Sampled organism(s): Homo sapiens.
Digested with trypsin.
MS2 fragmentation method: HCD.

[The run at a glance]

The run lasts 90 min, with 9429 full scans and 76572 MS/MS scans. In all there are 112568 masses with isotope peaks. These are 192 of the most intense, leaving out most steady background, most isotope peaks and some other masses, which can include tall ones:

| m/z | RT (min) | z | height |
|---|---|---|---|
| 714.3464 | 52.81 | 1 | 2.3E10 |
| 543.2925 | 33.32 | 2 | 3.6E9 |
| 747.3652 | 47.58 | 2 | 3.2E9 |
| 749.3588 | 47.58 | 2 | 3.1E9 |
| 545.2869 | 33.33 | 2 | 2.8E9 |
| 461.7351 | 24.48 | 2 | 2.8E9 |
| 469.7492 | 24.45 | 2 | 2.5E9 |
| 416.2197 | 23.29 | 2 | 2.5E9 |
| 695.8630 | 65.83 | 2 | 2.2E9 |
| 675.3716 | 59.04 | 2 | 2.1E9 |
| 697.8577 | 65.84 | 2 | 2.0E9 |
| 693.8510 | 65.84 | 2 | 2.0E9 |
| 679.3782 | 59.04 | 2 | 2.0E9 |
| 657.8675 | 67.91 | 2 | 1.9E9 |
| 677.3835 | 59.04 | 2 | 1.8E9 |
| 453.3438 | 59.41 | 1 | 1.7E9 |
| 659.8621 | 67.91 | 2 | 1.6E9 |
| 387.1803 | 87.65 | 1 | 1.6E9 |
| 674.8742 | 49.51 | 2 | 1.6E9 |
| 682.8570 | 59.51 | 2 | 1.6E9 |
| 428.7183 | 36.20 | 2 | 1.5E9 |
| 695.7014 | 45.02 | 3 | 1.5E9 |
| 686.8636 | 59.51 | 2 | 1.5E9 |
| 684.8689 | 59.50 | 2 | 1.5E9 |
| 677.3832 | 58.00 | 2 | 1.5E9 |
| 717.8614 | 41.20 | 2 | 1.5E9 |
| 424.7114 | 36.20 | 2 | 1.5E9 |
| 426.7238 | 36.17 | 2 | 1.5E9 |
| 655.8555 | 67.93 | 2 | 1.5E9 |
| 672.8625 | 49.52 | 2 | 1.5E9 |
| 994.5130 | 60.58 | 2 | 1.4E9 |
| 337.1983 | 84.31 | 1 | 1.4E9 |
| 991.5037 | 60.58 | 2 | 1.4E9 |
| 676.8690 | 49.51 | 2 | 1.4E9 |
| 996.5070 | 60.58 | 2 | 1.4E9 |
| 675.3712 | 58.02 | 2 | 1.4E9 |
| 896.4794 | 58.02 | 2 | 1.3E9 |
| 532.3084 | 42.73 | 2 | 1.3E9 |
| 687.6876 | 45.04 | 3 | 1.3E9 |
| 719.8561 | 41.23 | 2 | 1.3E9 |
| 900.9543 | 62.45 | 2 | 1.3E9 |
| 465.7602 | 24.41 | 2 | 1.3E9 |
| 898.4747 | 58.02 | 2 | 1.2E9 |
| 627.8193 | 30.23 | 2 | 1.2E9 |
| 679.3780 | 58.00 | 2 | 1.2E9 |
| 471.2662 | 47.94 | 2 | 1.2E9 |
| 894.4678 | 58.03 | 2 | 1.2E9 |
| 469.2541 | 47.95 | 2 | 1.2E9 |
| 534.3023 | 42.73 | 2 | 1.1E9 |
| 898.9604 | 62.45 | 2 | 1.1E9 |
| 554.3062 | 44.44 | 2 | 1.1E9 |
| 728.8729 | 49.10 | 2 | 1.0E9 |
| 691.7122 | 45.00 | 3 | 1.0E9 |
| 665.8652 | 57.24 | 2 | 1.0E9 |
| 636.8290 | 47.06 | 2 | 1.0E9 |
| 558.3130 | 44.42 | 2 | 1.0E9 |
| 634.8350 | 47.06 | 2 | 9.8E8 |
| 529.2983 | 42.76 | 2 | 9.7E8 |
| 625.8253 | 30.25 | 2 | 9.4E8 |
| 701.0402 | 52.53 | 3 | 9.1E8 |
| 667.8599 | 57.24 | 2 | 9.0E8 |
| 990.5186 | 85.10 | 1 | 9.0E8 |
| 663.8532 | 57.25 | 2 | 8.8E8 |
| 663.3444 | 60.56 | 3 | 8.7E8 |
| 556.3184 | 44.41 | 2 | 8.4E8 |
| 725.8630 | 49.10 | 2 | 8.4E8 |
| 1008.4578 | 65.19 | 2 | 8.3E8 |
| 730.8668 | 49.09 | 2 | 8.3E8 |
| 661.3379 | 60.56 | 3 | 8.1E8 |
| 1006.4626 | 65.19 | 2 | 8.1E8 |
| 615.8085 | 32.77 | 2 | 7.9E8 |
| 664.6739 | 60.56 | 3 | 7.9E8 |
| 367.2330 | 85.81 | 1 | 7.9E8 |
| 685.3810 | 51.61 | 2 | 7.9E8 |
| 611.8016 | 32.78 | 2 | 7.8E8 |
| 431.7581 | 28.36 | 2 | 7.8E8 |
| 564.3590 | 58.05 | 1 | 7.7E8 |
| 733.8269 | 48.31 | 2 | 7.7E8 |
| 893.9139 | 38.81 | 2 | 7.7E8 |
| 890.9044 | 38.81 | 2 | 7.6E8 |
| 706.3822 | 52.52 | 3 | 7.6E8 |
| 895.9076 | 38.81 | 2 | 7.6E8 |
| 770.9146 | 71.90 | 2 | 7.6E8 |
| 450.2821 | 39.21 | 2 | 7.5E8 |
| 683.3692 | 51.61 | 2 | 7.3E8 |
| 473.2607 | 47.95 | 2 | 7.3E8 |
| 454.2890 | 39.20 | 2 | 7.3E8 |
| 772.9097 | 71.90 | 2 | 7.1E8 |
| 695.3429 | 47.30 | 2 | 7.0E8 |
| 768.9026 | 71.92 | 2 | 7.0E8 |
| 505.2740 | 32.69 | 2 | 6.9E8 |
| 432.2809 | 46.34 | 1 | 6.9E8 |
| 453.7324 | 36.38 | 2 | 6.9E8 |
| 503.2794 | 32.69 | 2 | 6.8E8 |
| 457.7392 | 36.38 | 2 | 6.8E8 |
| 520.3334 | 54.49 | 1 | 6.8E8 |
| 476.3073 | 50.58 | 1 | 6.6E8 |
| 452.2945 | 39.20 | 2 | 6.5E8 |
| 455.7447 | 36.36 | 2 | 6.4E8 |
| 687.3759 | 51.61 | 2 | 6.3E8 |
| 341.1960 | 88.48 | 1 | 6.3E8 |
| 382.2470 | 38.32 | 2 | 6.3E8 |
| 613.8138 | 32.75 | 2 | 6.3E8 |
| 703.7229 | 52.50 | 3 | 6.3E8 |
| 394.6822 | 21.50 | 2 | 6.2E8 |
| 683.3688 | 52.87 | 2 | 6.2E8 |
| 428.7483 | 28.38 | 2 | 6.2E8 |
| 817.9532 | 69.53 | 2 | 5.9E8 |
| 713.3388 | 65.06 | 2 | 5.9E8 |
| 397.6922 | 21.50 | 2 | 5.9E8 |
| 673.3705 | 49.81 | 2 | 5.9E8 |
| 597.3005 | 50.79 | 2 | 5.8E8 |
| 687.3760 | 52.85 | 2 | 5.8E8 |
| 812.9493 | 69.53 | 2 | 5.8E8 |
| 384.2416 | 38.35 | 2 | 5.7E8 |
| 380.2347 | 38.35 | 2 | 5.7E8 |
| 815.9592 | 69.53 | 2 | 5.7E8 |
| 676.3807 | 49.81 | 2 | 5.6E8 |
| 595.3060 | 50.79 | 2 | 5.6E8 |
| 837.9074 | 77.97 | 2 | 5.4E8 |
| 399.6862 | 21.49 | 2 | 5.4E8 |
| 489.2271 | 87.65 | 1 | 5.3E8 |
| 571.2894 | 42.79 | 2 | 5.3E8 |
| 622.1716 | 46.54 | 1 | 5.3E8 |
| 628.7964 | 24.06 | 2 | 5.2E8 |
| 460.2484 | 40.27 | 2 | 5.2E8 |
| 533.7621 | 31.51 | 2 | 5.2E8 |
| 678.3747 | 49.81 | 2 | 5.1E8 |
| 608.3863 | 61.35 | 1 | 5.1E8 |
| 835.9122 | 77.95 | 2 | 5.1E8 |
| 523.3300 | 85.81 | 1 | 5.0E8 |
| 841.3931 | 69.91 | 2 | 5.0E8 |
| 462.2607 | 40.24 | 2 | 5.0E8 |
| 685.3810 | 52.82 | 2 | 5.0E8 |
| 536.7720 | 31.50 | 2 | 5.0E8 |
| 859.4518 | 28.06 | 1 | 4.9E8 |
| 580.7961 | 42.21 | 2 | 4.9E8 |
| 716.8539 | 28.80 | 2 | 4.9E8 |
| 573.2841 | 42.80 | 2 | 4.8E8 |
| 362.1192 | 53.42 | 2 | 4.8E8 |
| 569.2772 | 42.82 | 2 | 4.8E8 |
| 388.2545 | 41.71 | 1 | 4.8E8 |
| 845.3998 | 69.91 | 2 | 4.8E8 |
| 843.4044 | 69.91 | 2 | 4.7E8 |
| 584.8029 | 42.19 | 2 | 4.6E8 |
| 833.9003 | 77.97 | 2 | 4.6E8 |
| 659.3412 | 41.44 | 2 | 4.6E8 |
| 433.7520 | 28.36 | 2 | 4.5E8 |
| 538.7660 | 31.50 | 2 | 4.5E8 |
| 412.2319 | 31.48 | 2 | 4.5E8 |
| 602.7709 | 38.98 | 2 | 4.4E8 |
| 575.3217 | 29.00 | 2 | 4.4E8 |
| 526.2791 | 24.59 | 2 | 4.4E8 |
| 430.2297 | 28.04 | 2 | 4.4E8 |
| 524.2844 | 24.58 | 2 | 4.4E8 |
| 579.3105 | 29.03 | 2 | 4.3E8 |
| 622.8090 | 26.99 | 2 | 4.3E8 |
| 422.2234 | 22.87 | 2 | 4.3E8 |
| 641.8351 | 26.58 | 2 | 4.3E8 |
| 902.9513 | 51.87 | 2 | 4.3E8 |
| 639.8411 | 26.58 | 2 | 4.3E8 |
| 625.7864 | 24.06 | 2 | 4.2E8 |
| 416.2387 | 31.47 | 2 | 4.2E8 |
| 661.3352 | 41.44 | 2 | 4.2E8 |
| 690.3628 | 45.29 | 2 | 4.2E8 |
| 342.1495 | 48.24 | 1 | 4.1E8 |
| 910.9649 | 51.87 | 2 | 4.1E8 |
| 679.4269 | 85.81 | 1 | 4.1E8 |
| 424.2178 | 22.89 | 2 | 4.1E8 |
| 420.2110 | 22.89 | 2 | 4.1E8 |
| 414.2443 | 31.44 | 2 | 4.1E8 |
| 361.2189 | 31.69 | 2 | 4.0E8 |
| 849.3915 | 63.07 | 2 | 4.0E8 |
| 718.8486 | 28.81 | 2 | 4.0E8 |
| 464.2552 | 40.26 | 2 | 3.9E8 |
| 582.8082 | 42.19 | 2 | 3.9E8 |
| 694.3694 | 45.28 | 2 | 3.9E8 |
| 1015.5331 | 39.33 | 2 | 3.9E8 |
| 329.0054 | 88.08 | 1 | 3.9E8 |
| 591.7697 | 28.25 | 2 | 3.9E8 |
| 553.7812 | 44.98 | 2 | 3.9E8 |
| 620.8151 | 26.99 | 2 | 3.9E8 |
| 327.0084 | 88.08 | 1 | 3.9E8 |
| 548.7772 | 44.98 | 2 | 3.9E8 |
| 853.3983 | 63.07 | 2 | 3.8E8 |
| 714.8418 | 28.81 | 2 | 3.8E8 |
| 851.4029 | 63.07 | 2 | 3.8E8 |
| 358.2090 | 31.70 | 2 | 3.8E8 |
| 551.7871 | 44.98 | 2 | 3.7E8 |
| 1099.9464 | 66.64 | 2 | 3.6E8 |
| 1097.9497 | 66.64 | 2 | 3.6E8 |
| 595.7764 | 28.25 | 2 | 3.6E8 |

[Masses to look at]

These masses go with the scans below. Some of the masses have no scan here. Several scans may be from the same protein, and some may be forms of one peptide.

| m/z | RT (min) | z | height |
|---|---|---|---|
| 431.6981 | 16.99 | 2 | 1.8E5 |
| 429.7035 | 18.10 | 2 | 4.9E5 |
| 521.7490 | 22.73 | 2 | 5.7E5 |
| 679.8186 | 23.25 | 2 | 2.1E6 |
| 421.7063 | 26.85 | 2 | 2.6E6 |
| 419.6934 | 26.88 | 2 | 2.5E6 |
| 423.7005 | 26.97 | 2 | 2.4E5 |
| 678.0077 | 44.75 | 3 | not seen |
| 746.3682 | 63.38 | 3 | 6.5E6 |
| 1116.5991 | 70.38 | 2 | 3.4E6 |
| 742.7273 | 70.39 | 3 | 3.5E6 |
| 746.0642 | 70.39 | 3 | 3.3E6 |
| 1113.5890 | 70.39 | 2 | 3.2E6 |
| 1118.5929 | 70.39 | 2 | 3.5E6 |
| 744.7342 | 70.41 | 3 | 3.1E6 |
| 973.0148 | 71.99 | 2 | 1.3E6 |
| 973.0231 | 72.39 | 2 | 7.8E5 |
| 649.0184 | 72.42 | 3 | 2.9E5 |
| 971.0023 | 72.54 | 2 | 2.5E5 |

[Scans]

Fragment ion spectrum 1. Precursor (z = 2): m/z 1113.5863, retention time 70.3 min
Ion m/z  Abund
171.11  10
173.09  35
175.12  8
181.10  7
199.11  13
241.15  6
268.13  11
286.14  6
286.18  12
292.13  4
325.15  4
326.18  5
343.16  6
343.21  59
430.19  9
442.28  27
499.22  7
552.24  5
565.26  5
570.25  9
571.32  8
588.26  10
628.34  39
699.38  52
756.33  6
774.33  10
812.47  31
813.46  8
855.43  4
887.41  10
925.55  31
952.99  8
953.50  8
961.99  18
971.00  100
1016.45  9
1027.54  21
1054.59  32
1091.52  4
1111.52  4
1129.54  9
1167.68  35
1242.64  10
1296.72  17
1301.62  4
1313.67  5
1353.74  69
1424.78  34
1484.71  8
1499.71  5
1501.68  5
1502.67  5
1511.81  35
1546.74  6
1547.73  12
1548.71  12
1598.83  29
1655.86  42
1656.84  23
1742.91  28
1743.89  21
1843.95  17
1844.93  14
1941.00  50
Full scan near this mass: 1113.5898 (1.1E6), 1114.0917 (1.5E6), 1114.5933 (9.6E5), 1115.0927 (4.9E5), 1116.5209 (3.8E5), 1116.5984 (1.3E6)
Labelled peaks:
* 971.00 = y20++
* 1353.74 = y13+
* 343.21 = y3+
* 699.38 = y7+
* 1941.00 = y20+
* 1655.86 = b18+
* 1511.81 = y15+
* 173.09 = b2+
* 1167.68 = y11+
* 1424.78 = y14+
* 1054.59 = y10+
* 925.55 = y9+
* 812.47 = y8+
* 1598.83 = b17+
* 1742.91 = y18+
* 442.28 = y4+
* 1027.54 = y21++
* 961.99 = y20-H2O++
* 1843.95 = y19+
* 1296.72 = y12+
* 199.11 = int. PT
* 286.18 = b3+
* 268.13 = int. PTS-H2O
* 171.11 = int. PT-CO
* 430.19 = int. PTSGS
* 175.12 = y1+
* 571.32 = y5+
* 181.10 = int. PT-H2O
* 343.16 = int. PTSG
* 286.14 = int. PTS
* 326.18 = y3-NH3+
* 1301.62 = b14+
* 855.43 = b10-H2O+
Rank 1: TALPTSGSSAGELELLAGEVPAR, probability 99%
Source protein: Epsin-1 (EPN1, Q9Y6I3)

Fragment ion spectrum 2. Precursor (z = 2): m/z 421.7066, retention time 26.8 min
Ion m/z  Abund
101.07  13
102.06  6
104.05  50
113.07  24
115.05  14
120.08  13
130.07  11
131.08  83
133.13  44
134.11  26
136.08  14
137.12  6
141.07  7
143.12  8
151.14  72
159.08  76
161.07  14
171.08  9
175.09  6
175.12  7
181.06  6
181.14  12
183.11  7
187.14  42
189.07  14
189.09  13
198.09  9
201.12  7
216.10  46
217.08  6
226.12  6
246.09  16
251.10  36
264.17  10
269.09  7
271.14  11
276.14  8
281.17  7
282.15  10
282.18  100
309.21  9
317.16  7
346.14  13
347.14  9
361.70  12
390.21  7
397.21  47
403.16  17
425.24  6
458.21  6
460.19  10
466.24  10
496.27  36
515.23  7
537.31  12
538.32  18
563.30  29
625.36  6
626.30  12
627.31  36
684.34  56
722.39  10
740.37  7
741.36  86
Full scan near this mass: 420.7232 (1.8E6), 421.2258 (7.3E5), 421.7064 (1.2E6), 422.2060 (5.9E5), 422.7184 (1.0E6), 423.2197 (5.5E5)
Labelled peaks:
* 282.18 = y2+
* 741.36 = y7+
* 131.08 = a2+
* 159.08 = b2+
* 151.14 = y1+
* 684.34 = y6+
* 104.05 = imm M
* 397.21 = y3+
* 216.10 = b3+
* 133.13 = y1-H2O+
* 627.31 = y5+
* 496.27 = y4+
* 134.11 = y1-NH3+
* 403.16 = int. GMVD
* 246.09 = int. GGM
* 115.05 = int. GG
* 189.07 = int. GM
* 161.07 = int. GM-CO
* 346.14 = int. MVD
* 264.17 = y2-H2O+
* 198.09 = b3-H2O+
* 347.14 = b4+
* 141.07 = b2-H2O+
Rank 1: TGGMVDMK(+4), probability 99%
Source protein: Splicing factor C9orf78 (C9orf78, Q9NZ63)

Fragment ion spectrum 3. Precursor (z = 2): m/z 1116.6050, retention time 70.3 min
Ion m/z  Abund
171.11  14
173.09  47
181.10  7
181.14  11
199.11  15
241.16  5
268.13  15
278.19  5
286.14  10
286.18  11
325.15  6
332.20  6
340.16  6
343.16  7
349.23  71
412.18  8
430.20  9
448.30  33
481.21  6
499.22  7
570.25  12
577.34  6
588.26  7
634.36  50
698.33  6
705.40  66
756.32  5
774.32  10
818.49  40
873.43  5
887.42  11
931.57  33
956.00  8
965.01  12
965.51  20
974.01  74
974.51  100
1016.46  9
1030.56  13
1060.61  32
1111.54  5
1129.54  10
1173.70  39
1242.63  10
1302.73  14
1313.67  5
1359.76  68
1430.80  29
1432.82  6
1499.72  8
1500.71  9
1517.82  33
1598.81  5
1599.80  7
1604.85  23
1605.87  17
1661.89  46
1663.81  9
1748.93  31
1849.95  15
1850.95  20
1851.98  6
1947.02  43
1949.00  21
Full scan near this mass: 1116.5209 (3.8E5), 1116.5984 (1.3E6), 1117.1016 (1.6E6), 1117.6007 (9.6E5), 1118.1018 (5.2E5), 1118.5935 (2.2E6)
Relative to scan 1, this peptide measures about 6.04 Da heavier. The peaks in common include scan 1's b2+, b3+ and b17+. Moved by the same mass: that scan's y8+ to 818.49, y9+ to 931.57, y10+ to 1060.61, y11+ to 1173.70, y13+ to 1359.76.
Labelled peaks:
* 974.51 = y20++ isotope
* 974.01 = y20++
* 349.23 = y3+
* 1359.76 = y13+
* 705.40 = y7+
* 634.36 = y6+
* 173.09 = b2+
* 1661.89 = y17+
* 1947.02 = y20+
* 818.49 = y8+
* 1173.70 = y11+
* 1517.82 = y15+
* 931.57 = y9+
* 448.30 = y4+
* 1060.61 = y10+
* 1748.93 = y18+
* 1430.80 = y14+
* 1604.85 = y16+
* 1850.95 = y19+ isotope
* 965.51 = y20-NH3++
* 1849.95 = y19+
* 199.11 = int. PT
* 1302.73 = y12+
* 171.11 = int. PT-CO
* 1030.56 = y21++
* 965.01 = y20-H2O++
* 286.18 = b3+
* 181.14 = y1+
* 430.20 = int. PTSGS
* 181.10 = int. PT-H2O
* 343.16 = int. PTSG
* 332.20 = y3-NH3+
* 577.34 = y5+
* 873.43 = b10+
* 1598.81 = b17+
Rank 1: TALPTSGSSAGELELLAGEVPAR(+6), probability 90%
Source protein: Epsin-1 (EPN1, Q9Y6I3)

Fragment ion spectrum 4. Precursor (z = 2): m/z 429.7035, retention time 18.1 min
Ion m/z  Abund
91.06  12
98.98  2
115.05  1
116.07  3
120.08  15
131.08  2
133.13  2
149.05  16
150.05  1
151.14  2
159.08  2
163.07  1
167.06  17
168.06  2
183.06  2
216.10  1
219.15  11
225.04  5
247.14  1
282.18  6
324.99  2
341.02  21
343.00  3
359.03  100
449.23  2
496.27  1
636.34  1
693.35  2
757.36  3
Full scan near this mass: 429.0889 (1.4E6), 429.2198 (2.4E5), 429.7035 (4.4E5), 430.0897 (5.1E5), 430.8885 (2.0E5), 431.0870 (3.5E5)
Relative to scan 2, the neutral mass is about 15.99 Da heavier. Shared peaks include that scan's b2+, b3+, y1+, y2+ and y4+. Shifted by that mass: scan 2's y7+ to 757.36.
Labelled peaks:
* 282.18 = y2+
* 757.36 = y7+
* 159.08 = b2+
* 131.08 = a2+
* 693.35 = y7-CH4SO+
* 133.13 = y1-H2O+
* 151.14 = y1+
* 636.34 = y6-CH4SO+
* 496.27 = y4+
* 216.10 = b3+
Rank 1: TGGM(ox)VDMK(+4), probability 90%
Source protein: Splicing factor C9orf78 (C9orf78, Q9NZ63)

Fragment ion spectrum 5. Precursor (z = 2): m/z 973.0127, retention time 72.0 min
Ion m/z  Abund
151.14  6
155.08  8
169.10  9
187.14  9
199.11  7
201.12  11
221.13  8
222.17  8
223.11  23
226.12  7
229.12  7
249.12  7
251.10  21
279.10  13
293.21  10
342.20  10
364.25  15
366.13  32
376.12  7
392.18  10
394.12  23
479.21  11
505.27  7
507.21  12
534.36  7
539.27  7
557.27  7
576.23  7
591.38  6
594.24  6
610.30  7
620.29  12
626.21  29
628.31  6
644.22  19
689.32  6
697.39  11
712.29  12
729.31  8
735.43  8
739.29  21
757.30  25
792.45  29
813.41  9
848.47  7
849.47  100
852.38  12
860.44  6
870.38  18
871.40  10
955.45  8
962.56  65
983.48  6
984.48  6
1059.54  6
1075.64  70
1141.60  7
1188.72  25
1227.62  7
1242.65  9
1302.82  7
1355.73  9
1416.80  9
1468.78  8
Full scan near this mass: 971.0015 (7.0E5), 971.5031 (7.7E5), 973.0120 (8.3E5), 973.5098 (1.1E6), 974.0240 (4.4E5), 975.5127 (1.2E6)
Labelled peaks:
* 849.47 = y11+
* 1075.64 = y13+
* 962.56 = y12+
* 366.13 = b3+
* 626.21 = b5-H2O+
* 792.45 = y10+
* 1188.72 = y14+
* 757.30 = b6+
* 394.12 = int. DYD
* 223.11 = a2+
* 739.29 = b6-H2O+
* 251.10 = b2+
* 644.22 = b5+
* 870.38 = b7+
* 364.25 = y4+
* 279.10 = int. YD
* 507.21 = int. DYDL
* 852.38 = b7-H2O+
* 201.12 = int. DL-CO
* 342.20 = int. DLI
* 293.21 = y3+
* 392.18 = int. YDL
* 735.43 = y9+
* 222.17 = y2+
* 729.31 = a6+
* 505.27 = int. YDLI
* 534.36 = y6+
* 229.12 = int. DL
* 591.38 = y7+
* 151.14 = y1+
Rank 1: SYDYDLIIIGGGSGGLAAAK(+4), probability 99%
Source protein: Thioredoxin reductase 1, cytoplasmic (TXNRD1, Q16881)

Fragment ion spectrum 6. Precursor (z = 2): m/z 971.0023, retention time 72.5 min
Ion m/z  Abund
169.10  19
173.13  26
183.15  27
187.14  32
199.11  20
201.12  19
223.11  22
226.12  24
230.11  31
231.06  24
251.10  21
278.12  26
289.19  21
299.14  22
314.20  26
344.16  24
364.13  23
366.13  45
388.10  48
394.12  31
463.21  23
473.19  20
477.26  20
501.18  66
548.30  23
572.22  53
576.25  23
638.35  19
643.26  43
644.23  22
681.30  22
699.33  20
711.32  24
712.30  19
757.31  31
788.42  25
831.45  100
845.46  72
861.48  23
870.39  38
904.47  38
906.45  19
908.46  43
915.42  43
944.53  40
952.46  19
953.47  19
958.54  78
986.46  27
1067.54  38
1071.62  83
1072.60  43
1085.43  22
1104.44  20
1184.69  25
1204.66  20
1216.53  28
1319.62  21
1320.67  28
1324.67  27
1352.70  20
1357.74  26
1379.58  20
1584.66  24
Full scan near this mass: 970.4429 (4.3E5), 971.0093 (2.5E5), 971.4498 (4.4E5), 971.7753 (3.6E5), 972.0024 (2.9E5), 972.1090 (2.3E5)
Relative to scan 5, this peptide measures about 4.02 Da lighter. Recurring here: that scan's b2+, b3+, b6+ and b7+. Moved by the same mass: scan 5's y3+ to 289.19, y10+ to 788.42, y11+ to 845.46, y12+ to 958.54, y13+ to 1071.62.
Labelled peaks:
* 1071.62 = y13+
* 958.54 = y12+
* 845.46 = y11+
* 366.13 = b3+
* 870.39 = b7+
* 394.12 = int. DYD
* 757.31 = b6+
* 788.42 = y10+
* 1184.69 = y14+
* 223.11 = a2+
* 251.10 = b2+
* 289.19 = y3+
* 201.12 = y2-NH3+
Rank 1: SYDYDLIIIGGGSGGLAAAK, probability 90%
Source protein: Thioredoxin reductase 1, cytoplasmic (TXNRD1, Q16881)

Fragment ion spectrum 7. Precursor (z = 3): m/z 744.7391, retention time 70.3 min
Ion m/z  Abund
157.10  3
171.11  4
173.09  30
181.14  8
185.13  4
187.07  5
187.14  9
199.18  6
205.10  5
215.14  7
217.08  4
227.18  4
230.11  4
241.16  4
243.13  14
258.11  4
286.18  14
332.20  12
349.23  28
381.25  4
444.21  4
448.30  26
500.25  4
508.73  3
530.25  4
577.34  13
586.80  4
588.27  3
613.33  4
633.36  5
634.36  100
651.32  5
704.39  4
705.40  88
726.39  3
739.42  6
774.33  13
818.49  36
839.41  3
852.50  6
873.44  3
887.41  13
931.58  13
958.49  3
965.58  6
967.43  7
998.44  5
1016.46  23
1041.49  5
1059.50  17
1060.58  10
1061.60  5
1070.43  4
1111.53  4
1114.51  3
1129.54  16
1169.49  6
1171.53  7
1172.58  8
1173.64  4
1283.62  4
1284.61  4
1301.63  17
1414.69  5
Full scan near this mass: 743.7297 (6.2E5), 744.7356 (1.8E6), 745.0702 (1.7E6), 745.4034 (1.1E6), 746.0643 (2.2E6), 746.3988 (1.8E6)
Same neutral mass as scan 3, in a different charge state and at about the same time. Shared peaks include scan 3's b10+, y1+, y3+, y4+, y5+, y6+, y7+ and y8+.
Labelled peaks:
* 634.36 = y6+
* 705.40 = y7+
* 818.49 = y8+
* 173.09 = b2+
* 349.23 = y3+
* 448.30 = y4+
* 1059.50 = b12+
* 1301.63 = b14+
* 243.13 = int. EL
* 286.18 = b3+
* 577.34 = y5+
* 332.20 = y3-NH3+
* 181.14 = y1+
* 1172.58 = b13+
* 215.14 = int. EL-CO
* 199.18 = int. LL-CO
* 187.07 = int. GE
* 1041.49 = b12-H2O+
* 185.13 = int. AL
* 1283.62 = b14-H2O+
* 227.18 = int. LL
* 258.11 = int. AGE
* 873.44 = b10+
Rank 1: TALPTSGSSAGELELLAGEVPAR(+6), probability 90%
Source protein: Epsin-1 (EPN1, Q9Y6I3)

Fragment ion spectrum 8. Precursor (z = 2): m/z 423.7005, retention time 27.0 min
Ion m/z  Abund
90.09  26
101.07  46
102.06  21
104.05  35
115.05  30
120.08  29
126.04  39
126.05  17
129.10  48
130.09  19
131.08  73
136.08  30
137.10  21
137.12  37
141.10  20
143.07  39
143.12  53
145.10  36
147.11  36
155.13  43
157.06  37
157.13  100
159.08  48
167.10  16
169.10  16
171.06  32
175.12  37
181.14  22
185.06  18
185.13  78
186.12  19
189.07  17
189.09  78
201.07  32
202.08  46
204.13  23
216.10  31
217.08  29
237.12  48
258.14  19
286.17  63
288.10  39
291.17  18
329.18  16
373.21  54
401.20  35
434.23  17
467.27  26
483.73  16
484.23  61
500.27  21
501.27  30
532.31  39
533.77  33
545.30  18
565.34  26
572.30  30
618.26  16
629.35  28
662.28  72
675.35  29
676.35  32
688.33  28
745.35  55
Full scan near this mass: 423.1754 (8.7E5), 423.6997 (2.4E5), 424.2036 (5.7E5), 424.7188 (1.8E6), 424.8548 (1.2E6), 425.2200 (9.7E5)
Relative to scan 2, the neutral mass is about 3.99 Da heavier. Shared peaks include scan 2's b2+ and b3+. Shifted by that mass: that scan's y1+ to 155.13, y2+ to 286.17, y3+ to 401.20, y4+ to 500.27, y6+ to 688.33.
Labelled peaks:
* 131.08 = a2+
* 286.17 = y2+
* 745.35 = y7+
* 159.08 = b2+
* 155.13 = y1+
* 137.12 = y1-H2O+
* 401.20 = y3+
* 104.05 = imm M
* 216.10 = b3+
* 688.33 = y6+
* 500.27 = y4+
Rank 1: TGGMVDMK(+8), probability 99%
Source protein: Splicing factor C9orf78 (C9orf78, Q9NZ63)

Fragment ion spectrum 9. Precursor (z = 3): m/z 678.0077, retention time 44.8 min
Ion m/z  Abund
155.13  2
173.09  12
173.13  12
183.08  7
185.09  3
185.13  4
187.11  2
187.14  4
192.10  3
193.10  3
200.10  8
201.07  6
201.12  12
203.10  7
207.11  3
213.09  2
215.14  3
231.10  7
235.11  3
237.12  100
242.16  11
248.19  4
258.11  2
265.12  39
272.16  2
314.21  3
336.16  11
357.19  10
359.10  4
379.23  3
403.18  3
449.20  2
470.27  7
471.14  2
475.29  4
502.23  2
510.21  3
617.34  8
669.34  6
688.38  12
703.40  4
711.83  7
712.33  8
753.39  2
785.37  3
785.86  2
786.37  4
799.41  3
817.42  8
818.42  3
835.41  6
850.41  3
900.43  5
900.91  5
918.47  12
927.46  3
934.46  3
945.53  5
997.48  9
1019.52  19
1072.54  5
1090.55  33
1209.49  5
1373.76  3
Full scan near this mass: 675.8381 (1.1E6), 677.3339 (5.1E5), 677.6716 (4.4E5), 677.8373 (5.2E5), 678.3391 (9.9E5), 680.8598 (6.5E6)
Labelled peaks: no assignments
Rank 1: unidentified

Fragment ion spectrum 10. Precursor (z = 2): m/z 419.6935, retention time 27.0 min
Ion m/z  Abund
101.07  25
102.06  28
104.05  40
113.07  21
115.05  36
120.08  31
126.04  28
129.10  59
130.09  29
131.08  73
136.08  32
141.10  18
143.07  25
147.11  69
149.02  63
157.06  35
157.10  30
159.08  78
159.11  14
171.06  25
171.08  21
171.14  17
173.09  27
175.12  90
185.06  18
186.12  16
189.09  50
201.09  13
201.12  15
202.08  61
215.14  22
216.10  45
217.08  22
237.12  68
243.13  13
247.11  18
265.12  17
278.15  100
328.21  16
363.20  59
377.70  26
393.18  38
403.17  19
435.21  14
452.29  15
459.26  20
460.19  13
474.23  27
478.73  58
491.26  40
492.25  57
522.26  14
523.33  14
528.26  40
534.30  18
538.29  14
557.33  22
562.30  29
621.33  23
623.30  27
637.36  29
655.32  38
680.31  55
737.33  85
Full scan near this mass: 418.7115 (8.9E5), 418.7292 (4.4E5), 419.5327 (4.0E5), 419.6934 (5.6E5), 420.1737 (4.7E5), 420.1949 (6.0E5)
Compared with scan 2, this peptide measures about 4.03 Da lighter. Recurring here: scan 2's b2+ and b3+. Shifted by that mass: that scan's y1+ to 147.11, y2+ to 278.15, y3+ to 393.18, y4+ to 492.25, y6+ to 680.31.
Labelled peaks:
* 278.15 = y2+
* 737.33 = y7+
* 159.08 = b2+
* 131.08 = a2+
* 147.11 = y1+
* 129.10 = y1-H2O+
* 492.25 = y4+
* 680.31 = y6+
* 216.10 = b3+
* 104.05 = imm M
* 393.18 = y3+
* 130.09 = y1-NH3+
* 403.17 = int. GMVD
Rank 1: TGGMVDMK, probability 99%
Source protein: Splicing factor C9orf78 (C9orf78, Q9NZ63)

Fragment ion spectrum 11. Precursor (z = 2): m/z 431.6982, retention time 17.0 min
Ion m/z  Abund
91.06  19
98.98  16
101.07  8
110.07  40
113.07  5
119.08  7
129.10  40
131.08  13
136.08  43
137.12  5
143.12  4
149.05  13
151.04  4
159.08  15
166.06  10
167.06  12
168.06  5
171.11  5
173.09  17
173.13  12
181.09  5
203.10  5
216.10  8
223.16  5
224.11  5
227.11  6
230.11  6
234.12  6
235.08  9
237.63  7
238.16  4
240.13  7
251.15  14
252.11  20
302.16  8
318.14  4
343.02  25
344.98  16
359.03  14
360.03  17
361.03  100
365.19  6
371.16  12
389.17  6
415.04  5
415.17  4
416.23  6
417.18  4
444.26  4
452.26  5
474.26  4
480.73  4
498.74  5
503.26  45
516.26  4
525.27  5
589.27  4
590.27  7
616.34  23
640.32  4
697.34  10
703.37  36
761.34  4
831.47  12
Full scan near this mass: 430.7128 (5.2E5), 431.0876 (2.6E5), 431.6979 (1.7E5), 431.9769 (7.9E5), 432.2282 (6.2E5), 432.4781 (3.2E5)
Relative to scan 8, the neutral mass is about 16.00 Da heavier. Recurring here: that scan's b2+ and b3+. Shifted by that mass: scan 8's y2+ to 302.16, y3+ to 417.18, y4+ to 516.26, y7+ to 761.34.
Labelled peaks:
* 159.08 = b2+
* 131.08 = a2+
* 697.34 = y7-CH4SO+
* 216.10 = b3+
* 302.16 = y2+
* 137.12 = y1-H2O+
* 452.26 = y4-CH4SO+
* 417.18 = y3+
* 640.32 = y6-CH4SO+
* 238.16 = y2-CH4SO+
* 761.34 = y7+
* 516.26 = y4+
Rank 1: TGGMVDM(ox)K(+8), probability 80%
Source protein: Splicing factor C9orf78 (C9orf78, Q9NZ63), if the peptide is right

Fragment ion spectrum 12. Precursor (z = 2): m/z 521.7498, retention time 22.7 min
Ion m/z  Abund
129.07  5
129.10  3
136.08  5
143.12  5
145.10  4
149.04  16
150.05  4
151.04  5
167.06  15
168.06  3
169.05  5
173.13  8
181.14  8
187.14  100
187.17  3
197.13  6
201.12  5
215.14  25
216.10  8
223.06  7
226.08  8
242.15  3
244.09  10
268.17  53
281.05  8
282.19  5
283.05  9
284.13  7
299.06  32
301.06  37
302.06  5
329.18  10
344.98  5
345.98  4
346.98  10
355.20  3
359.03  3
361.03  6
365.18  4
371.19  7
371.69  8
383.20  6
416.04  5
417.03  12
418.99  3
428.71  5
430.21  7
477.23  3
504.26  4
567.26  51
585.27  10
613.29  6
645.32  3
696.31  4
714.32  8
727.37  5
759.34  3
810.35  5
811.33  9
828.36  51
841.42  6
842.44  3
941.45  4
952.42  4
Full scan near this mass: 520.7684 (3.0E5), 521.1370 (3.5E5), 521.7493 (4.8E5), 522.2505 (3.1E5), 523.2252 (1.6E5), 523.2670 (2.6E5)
Labelled peaks: no assignments
Rank 1: unassigned

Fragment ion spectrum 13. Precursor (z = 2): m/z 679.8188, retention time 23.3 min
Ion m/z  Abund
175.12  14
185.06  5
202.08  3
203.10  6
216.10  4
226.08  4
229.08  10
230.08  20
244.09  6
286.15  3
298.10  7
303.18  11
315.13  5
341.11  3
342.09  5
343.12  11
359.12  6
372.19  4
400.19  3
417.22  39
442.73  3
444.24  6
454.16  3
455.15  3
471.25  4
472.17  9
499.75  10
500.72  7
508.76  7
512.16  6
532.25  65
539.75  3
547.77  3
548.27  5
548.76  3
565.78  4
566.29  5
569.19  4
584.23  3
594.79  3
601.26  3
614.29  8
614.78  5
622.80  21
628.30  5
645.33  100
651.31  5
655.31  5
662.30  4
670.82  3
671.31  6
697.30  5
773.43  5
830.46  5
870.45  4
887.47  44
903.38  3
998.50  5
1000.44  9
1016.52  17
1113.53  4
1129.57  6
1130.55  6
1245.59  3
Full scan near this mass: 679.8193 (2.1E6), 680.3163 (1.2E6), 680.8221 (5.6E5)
Labelled peaks:
* 645.33 = y5+
* 532.25 = y4+
* 887.47 = y6+
* 417.22 = y3+
* 230.08 = int. DN
* 1016.52 = y7+
* 175.12 = y1+
* 343.12 = b3+
* 303.18 = y2+
* 499.75 = y7-H2O++
* 229.08 = b2+
* 472.17 = b4+
* 614.29 = y9-H2O++
* 508.76 = y7++
* 244.09 = int. NE
* 671.31 = prec-NH3++
* 1130.55 = y8+
* 444.24 = y6++
* 359.12 = int. DNE
* 315.13 = a3+
* 566.29 = y8++ isotope
* 998.50 = y7-H2O+
* 614.78 = y9-NH3++
* 628.30 = y5-NH3+
* 372.19 = int. EK(gg)
* 870.45 = y6-NH3+
* 226.08 = int. NE-H2O
* 565.78 = y8++
* 216.10 = int. NE-CO
* 1113.53 = y8-NH3+
* 400.19 = y3-NH3+
* 341.11 = int. DNE-H2O
* 455.15 = b4-NH3+
* 454.16 = b4-H2O+
* 202.08 = int. DN-CO
* 1245.59 = y9+
* 286.15 = y2-NH3+
* 670.82 = prec-H2O++
Rank 1: (ac)-ADNEK(gg)LDNQR, probability 99%
Source protein: Importin subunit alpha-3 (KPNA4, O00629)

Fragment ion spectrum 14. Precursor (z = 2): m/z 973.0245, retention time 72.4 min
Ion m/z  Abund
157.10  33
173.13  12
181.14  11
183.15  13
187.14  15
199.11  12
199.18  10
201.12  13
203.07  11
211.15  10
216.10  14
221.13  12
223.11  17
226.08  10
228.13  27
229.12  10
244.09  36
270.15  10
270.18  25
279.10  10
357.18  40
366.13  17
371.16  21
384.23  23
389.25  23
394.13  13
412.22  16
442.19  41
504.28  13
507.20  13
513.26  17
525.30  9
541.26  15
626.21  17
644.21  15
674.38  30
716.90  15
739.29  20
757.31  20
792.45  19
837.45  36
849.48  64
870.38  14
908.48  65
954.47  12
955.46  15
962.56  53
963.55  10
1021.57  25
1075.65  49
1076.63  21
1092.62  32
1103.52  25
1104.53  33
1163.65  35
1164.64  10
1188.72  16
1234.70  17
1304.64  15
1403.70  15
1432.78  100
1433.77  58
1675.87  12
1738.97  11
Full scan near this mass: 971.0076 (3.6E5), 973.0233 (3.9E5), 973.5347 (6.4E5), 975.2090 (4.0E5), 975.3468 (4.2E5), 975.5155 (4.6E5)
Same precursor as scan 5 and at about the same time. Shared peaks include that scan's b5+, b6+, b7+, y10+, y11+, y12+, y13+ and y14+.
Labelled peaks:
* 849.48 = y11+
* 962.56 = y12+
* 1075.65 = y13+
* 228.13 = int. IGG
* 739.29 = b6-H2O+
* 757.31 = b6+
* 792.45 = y10+
* 366.13 = b3+
* 223.11 = a2+
* 626.21 = b5-H2O+
* 1188.72 = y14+
* 644.21 = b5+
* 870.38 = b7+
* 394.13 = int. DYD
Rank 1: SYDYDLIIIGGGSGGLAAAK(+4), probability 90%
Source protein: Thioredoxin reductase 1, cytoplasmic (TXNRD1, Q16881)

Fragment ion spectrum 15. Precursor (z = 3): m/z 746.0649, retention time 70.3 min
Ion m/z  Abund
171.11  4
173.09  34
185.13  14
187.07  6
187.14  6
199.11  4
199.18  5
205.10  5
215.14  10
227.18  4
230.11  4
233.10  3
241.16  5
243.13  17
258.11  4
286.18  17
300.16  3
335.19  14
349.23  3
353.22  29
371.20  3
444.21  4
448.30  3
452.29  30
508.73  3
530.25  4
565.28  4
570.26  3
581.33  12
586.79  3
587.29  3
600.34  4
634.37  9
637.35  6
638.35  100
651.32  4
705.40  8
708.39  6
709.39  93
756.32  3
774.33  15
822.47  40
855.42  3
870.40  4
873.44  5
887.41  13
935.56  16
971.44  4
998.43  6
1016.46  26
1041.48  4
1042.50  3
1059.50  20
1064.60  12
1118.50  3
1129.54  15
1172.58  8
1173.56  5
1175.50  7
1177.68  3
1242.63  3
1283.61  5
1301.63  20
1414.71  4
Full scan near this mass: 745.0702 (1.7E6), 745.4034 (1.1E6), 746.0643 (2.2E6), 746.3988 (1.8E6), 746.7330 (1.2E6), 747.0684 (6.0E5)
Compared with scan 1, the neutral mass is about 10.01 Da heavier. The peaks in common include that scan's b2+, b3+ and b14+. Shifted by that mass: that scan's y1+ to 185.13, y3+ to 353.22, y4+ to 452.29, y5+ to 581.33, y7+ to 709.39.
Labelled peaks:
* 638.35 = y6+
* 709.39 = y7+
* 822.47 = y8+
* 173.09 = b2+
* 452.29 = y4+
* 353.22 = y3+
* 1301.63 = b14+
* 1059.50 = b12+
* 243.13 = int. EL
* 286.18 = b3+
* 935.56 = y9+
* 185.13 = y1+
* 1064.60 = y10+
* 581.33 = y5+
* 215.14 = int. EL-CO
* 1172.58 = b13+
* 187.07 = int. GE
* 1283.61 = b14-H2O+
* 199.18 = int. LL-CO
* 171.11 = int. PT-CO
* 258.11 = int. AGE
* 1414.71 = b15+
* 199.11 = int. PT
* 227.18 = int. LL
* 1177.68 = y11+
* 855.42 = b10-H2O+
Rank 1: TALPTSGSSAGELELLAGEVPAR(+10), probability 99%
Source protein: Epsin-1 (EPN1, Q9Y6I3)

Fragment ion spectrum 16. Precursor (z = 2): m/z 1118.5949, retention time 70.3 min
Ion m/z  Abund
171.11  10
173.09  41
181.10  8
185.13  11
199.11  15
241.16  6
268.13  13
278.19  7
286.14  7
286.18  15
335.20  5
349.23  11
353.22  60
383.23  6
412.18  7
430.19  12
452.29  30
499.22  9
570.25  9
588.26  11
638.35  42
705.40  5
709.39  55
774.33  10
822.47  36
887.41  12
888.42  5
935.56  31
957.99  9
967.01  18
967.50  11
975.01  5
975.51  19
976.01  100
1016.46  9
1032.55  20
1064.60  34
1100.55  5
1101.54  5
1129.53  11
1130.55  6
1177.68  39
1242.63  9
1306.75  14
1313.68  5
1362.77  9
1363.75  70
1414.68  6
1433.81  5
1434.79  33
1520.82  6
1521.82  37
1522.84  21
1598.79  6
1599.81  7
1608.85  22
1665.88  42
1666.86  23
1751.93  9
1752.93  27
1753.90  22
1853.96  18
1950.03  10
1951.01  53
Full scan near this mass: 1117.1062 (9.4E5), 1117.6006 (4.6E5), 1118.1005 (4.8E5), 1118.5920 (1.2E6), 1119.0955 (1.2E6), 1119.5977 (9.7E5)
Same neutral mass as scan 15, in a different charge state and at about the same time. Shared peaks include scan 15's y3+, y4+, y6+, y7+, y8+, y9+, y10+ and y11+.
Labelled peaks:
* 976.01 = y20++
* 1363.75 = y13+
* 353.22 = y3+
* 709.39 = y7+
* 1951.01 = y20+
* 638.35 = y6+
* 1665.88 = y17+
* 173.09 = b2+
* 1177.68 = y11+
* 1521.82 = y15+
* 822.47 = y8+
* 1064.60 = y10+
* 1434.79 = y14+
* 935.56 = y9+
* 452.29 = y4+
* 1608.85 = y16+
* 1032.55 = y21++
* 967.01 = y20-H2O++
* 1853.96 = y19+
* 199.11 = int. PT
* 286.18 = b3+
* 268.13 = int. PTS-H2O
* 185.13 = y1+
* 967.50 = y20-NH3++
* 171.11 = int. PT-CO
* 181.10 = int. PT-H2O
* 286.14 = int. PTS
* 383.23 = b4+
Rank 1: TALPTSGSSAGELELLAGEVPAR(+10), probability 99%
Source protein: Epsin-1 (EPN1, Q9Y6I3)

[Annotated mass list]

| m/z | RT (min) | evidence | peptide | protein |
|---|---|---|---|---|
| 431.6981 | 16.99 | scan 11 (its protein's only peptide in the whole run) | TGGMVDM(ox)K(+8) (uncertain) | C9orf78, if the peptide is right (rests on one peptide) |
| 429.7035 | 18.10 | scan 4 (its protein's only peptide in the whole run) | TGGM(ox)VDMK(+4) | C9orf78 (rests on one peptide) |
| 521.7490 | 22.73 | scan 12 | unknown | - |
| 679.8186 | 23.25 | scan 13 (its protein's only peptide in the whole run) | (ac)-ADNEK(gg)LDNQR | KPNA4 (rests on one peptide) |
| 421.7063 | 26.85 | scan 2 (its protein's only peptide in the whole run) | TGGMVDMK(+4) | C9orf78 (rests on one peptide) |
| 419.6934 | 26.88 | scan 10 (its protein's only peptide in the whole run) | TGGMVDMK | C9orf78 (rests on one peptide) |
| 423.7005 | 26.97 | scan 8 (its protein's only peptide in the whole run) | TGGMVDMK(+8) | C9orf78 (rests on one peptide) |
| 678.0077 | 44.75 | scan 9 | unknown | - |
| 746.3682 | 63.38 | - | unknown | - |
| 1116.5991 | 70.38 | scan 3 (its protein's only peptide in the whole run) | TALPTSGSSAGELELLAGEVPAR(+6) | EPN1 (rests on one peptide) |
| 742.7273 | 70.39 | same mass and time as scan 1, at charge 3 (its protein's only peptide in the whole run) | TALPTSGSSAGELELLAGEVPAR | EPN1 (rests on one peptide) |
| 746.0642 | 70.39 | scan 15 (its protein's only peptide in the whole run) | TALPTSGSSAGELELLAGEVPAR(+10) | EPN1 (rests on one peptide) |
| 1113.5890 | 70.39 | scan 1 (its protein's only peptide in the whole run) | TALPTSGSSAGELELLAGEVPAR | EPN1 (rests on one peptide) |
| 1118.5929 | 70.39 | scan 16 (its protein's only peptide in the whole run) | TALPTSGSSAGELELLAGEVPAR(+10) | EPN1 (rests on one peptide) |
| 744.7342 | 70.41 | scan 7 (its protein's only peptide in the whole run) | TALPTSGSSAGELELLAGEVPAR(+6) | EPN1 (rests on one peptide) |
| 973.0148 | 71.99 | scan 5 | SYDYDLIIIGGGSGGLAAAK(+4) | TXNRD1 |
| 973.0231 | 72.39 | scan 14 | SYDYDLIIIGGGSGGLAAAK(+4) | TXNRD1 |
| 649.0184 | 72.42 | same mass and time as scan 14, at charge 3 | SYDYDLIIIGGGSGGLAAAK(+4) | TXNRD1 |
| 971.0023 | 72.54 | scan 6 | SYDYDLIIIGGGSGGLAAAK | TXNRD1 |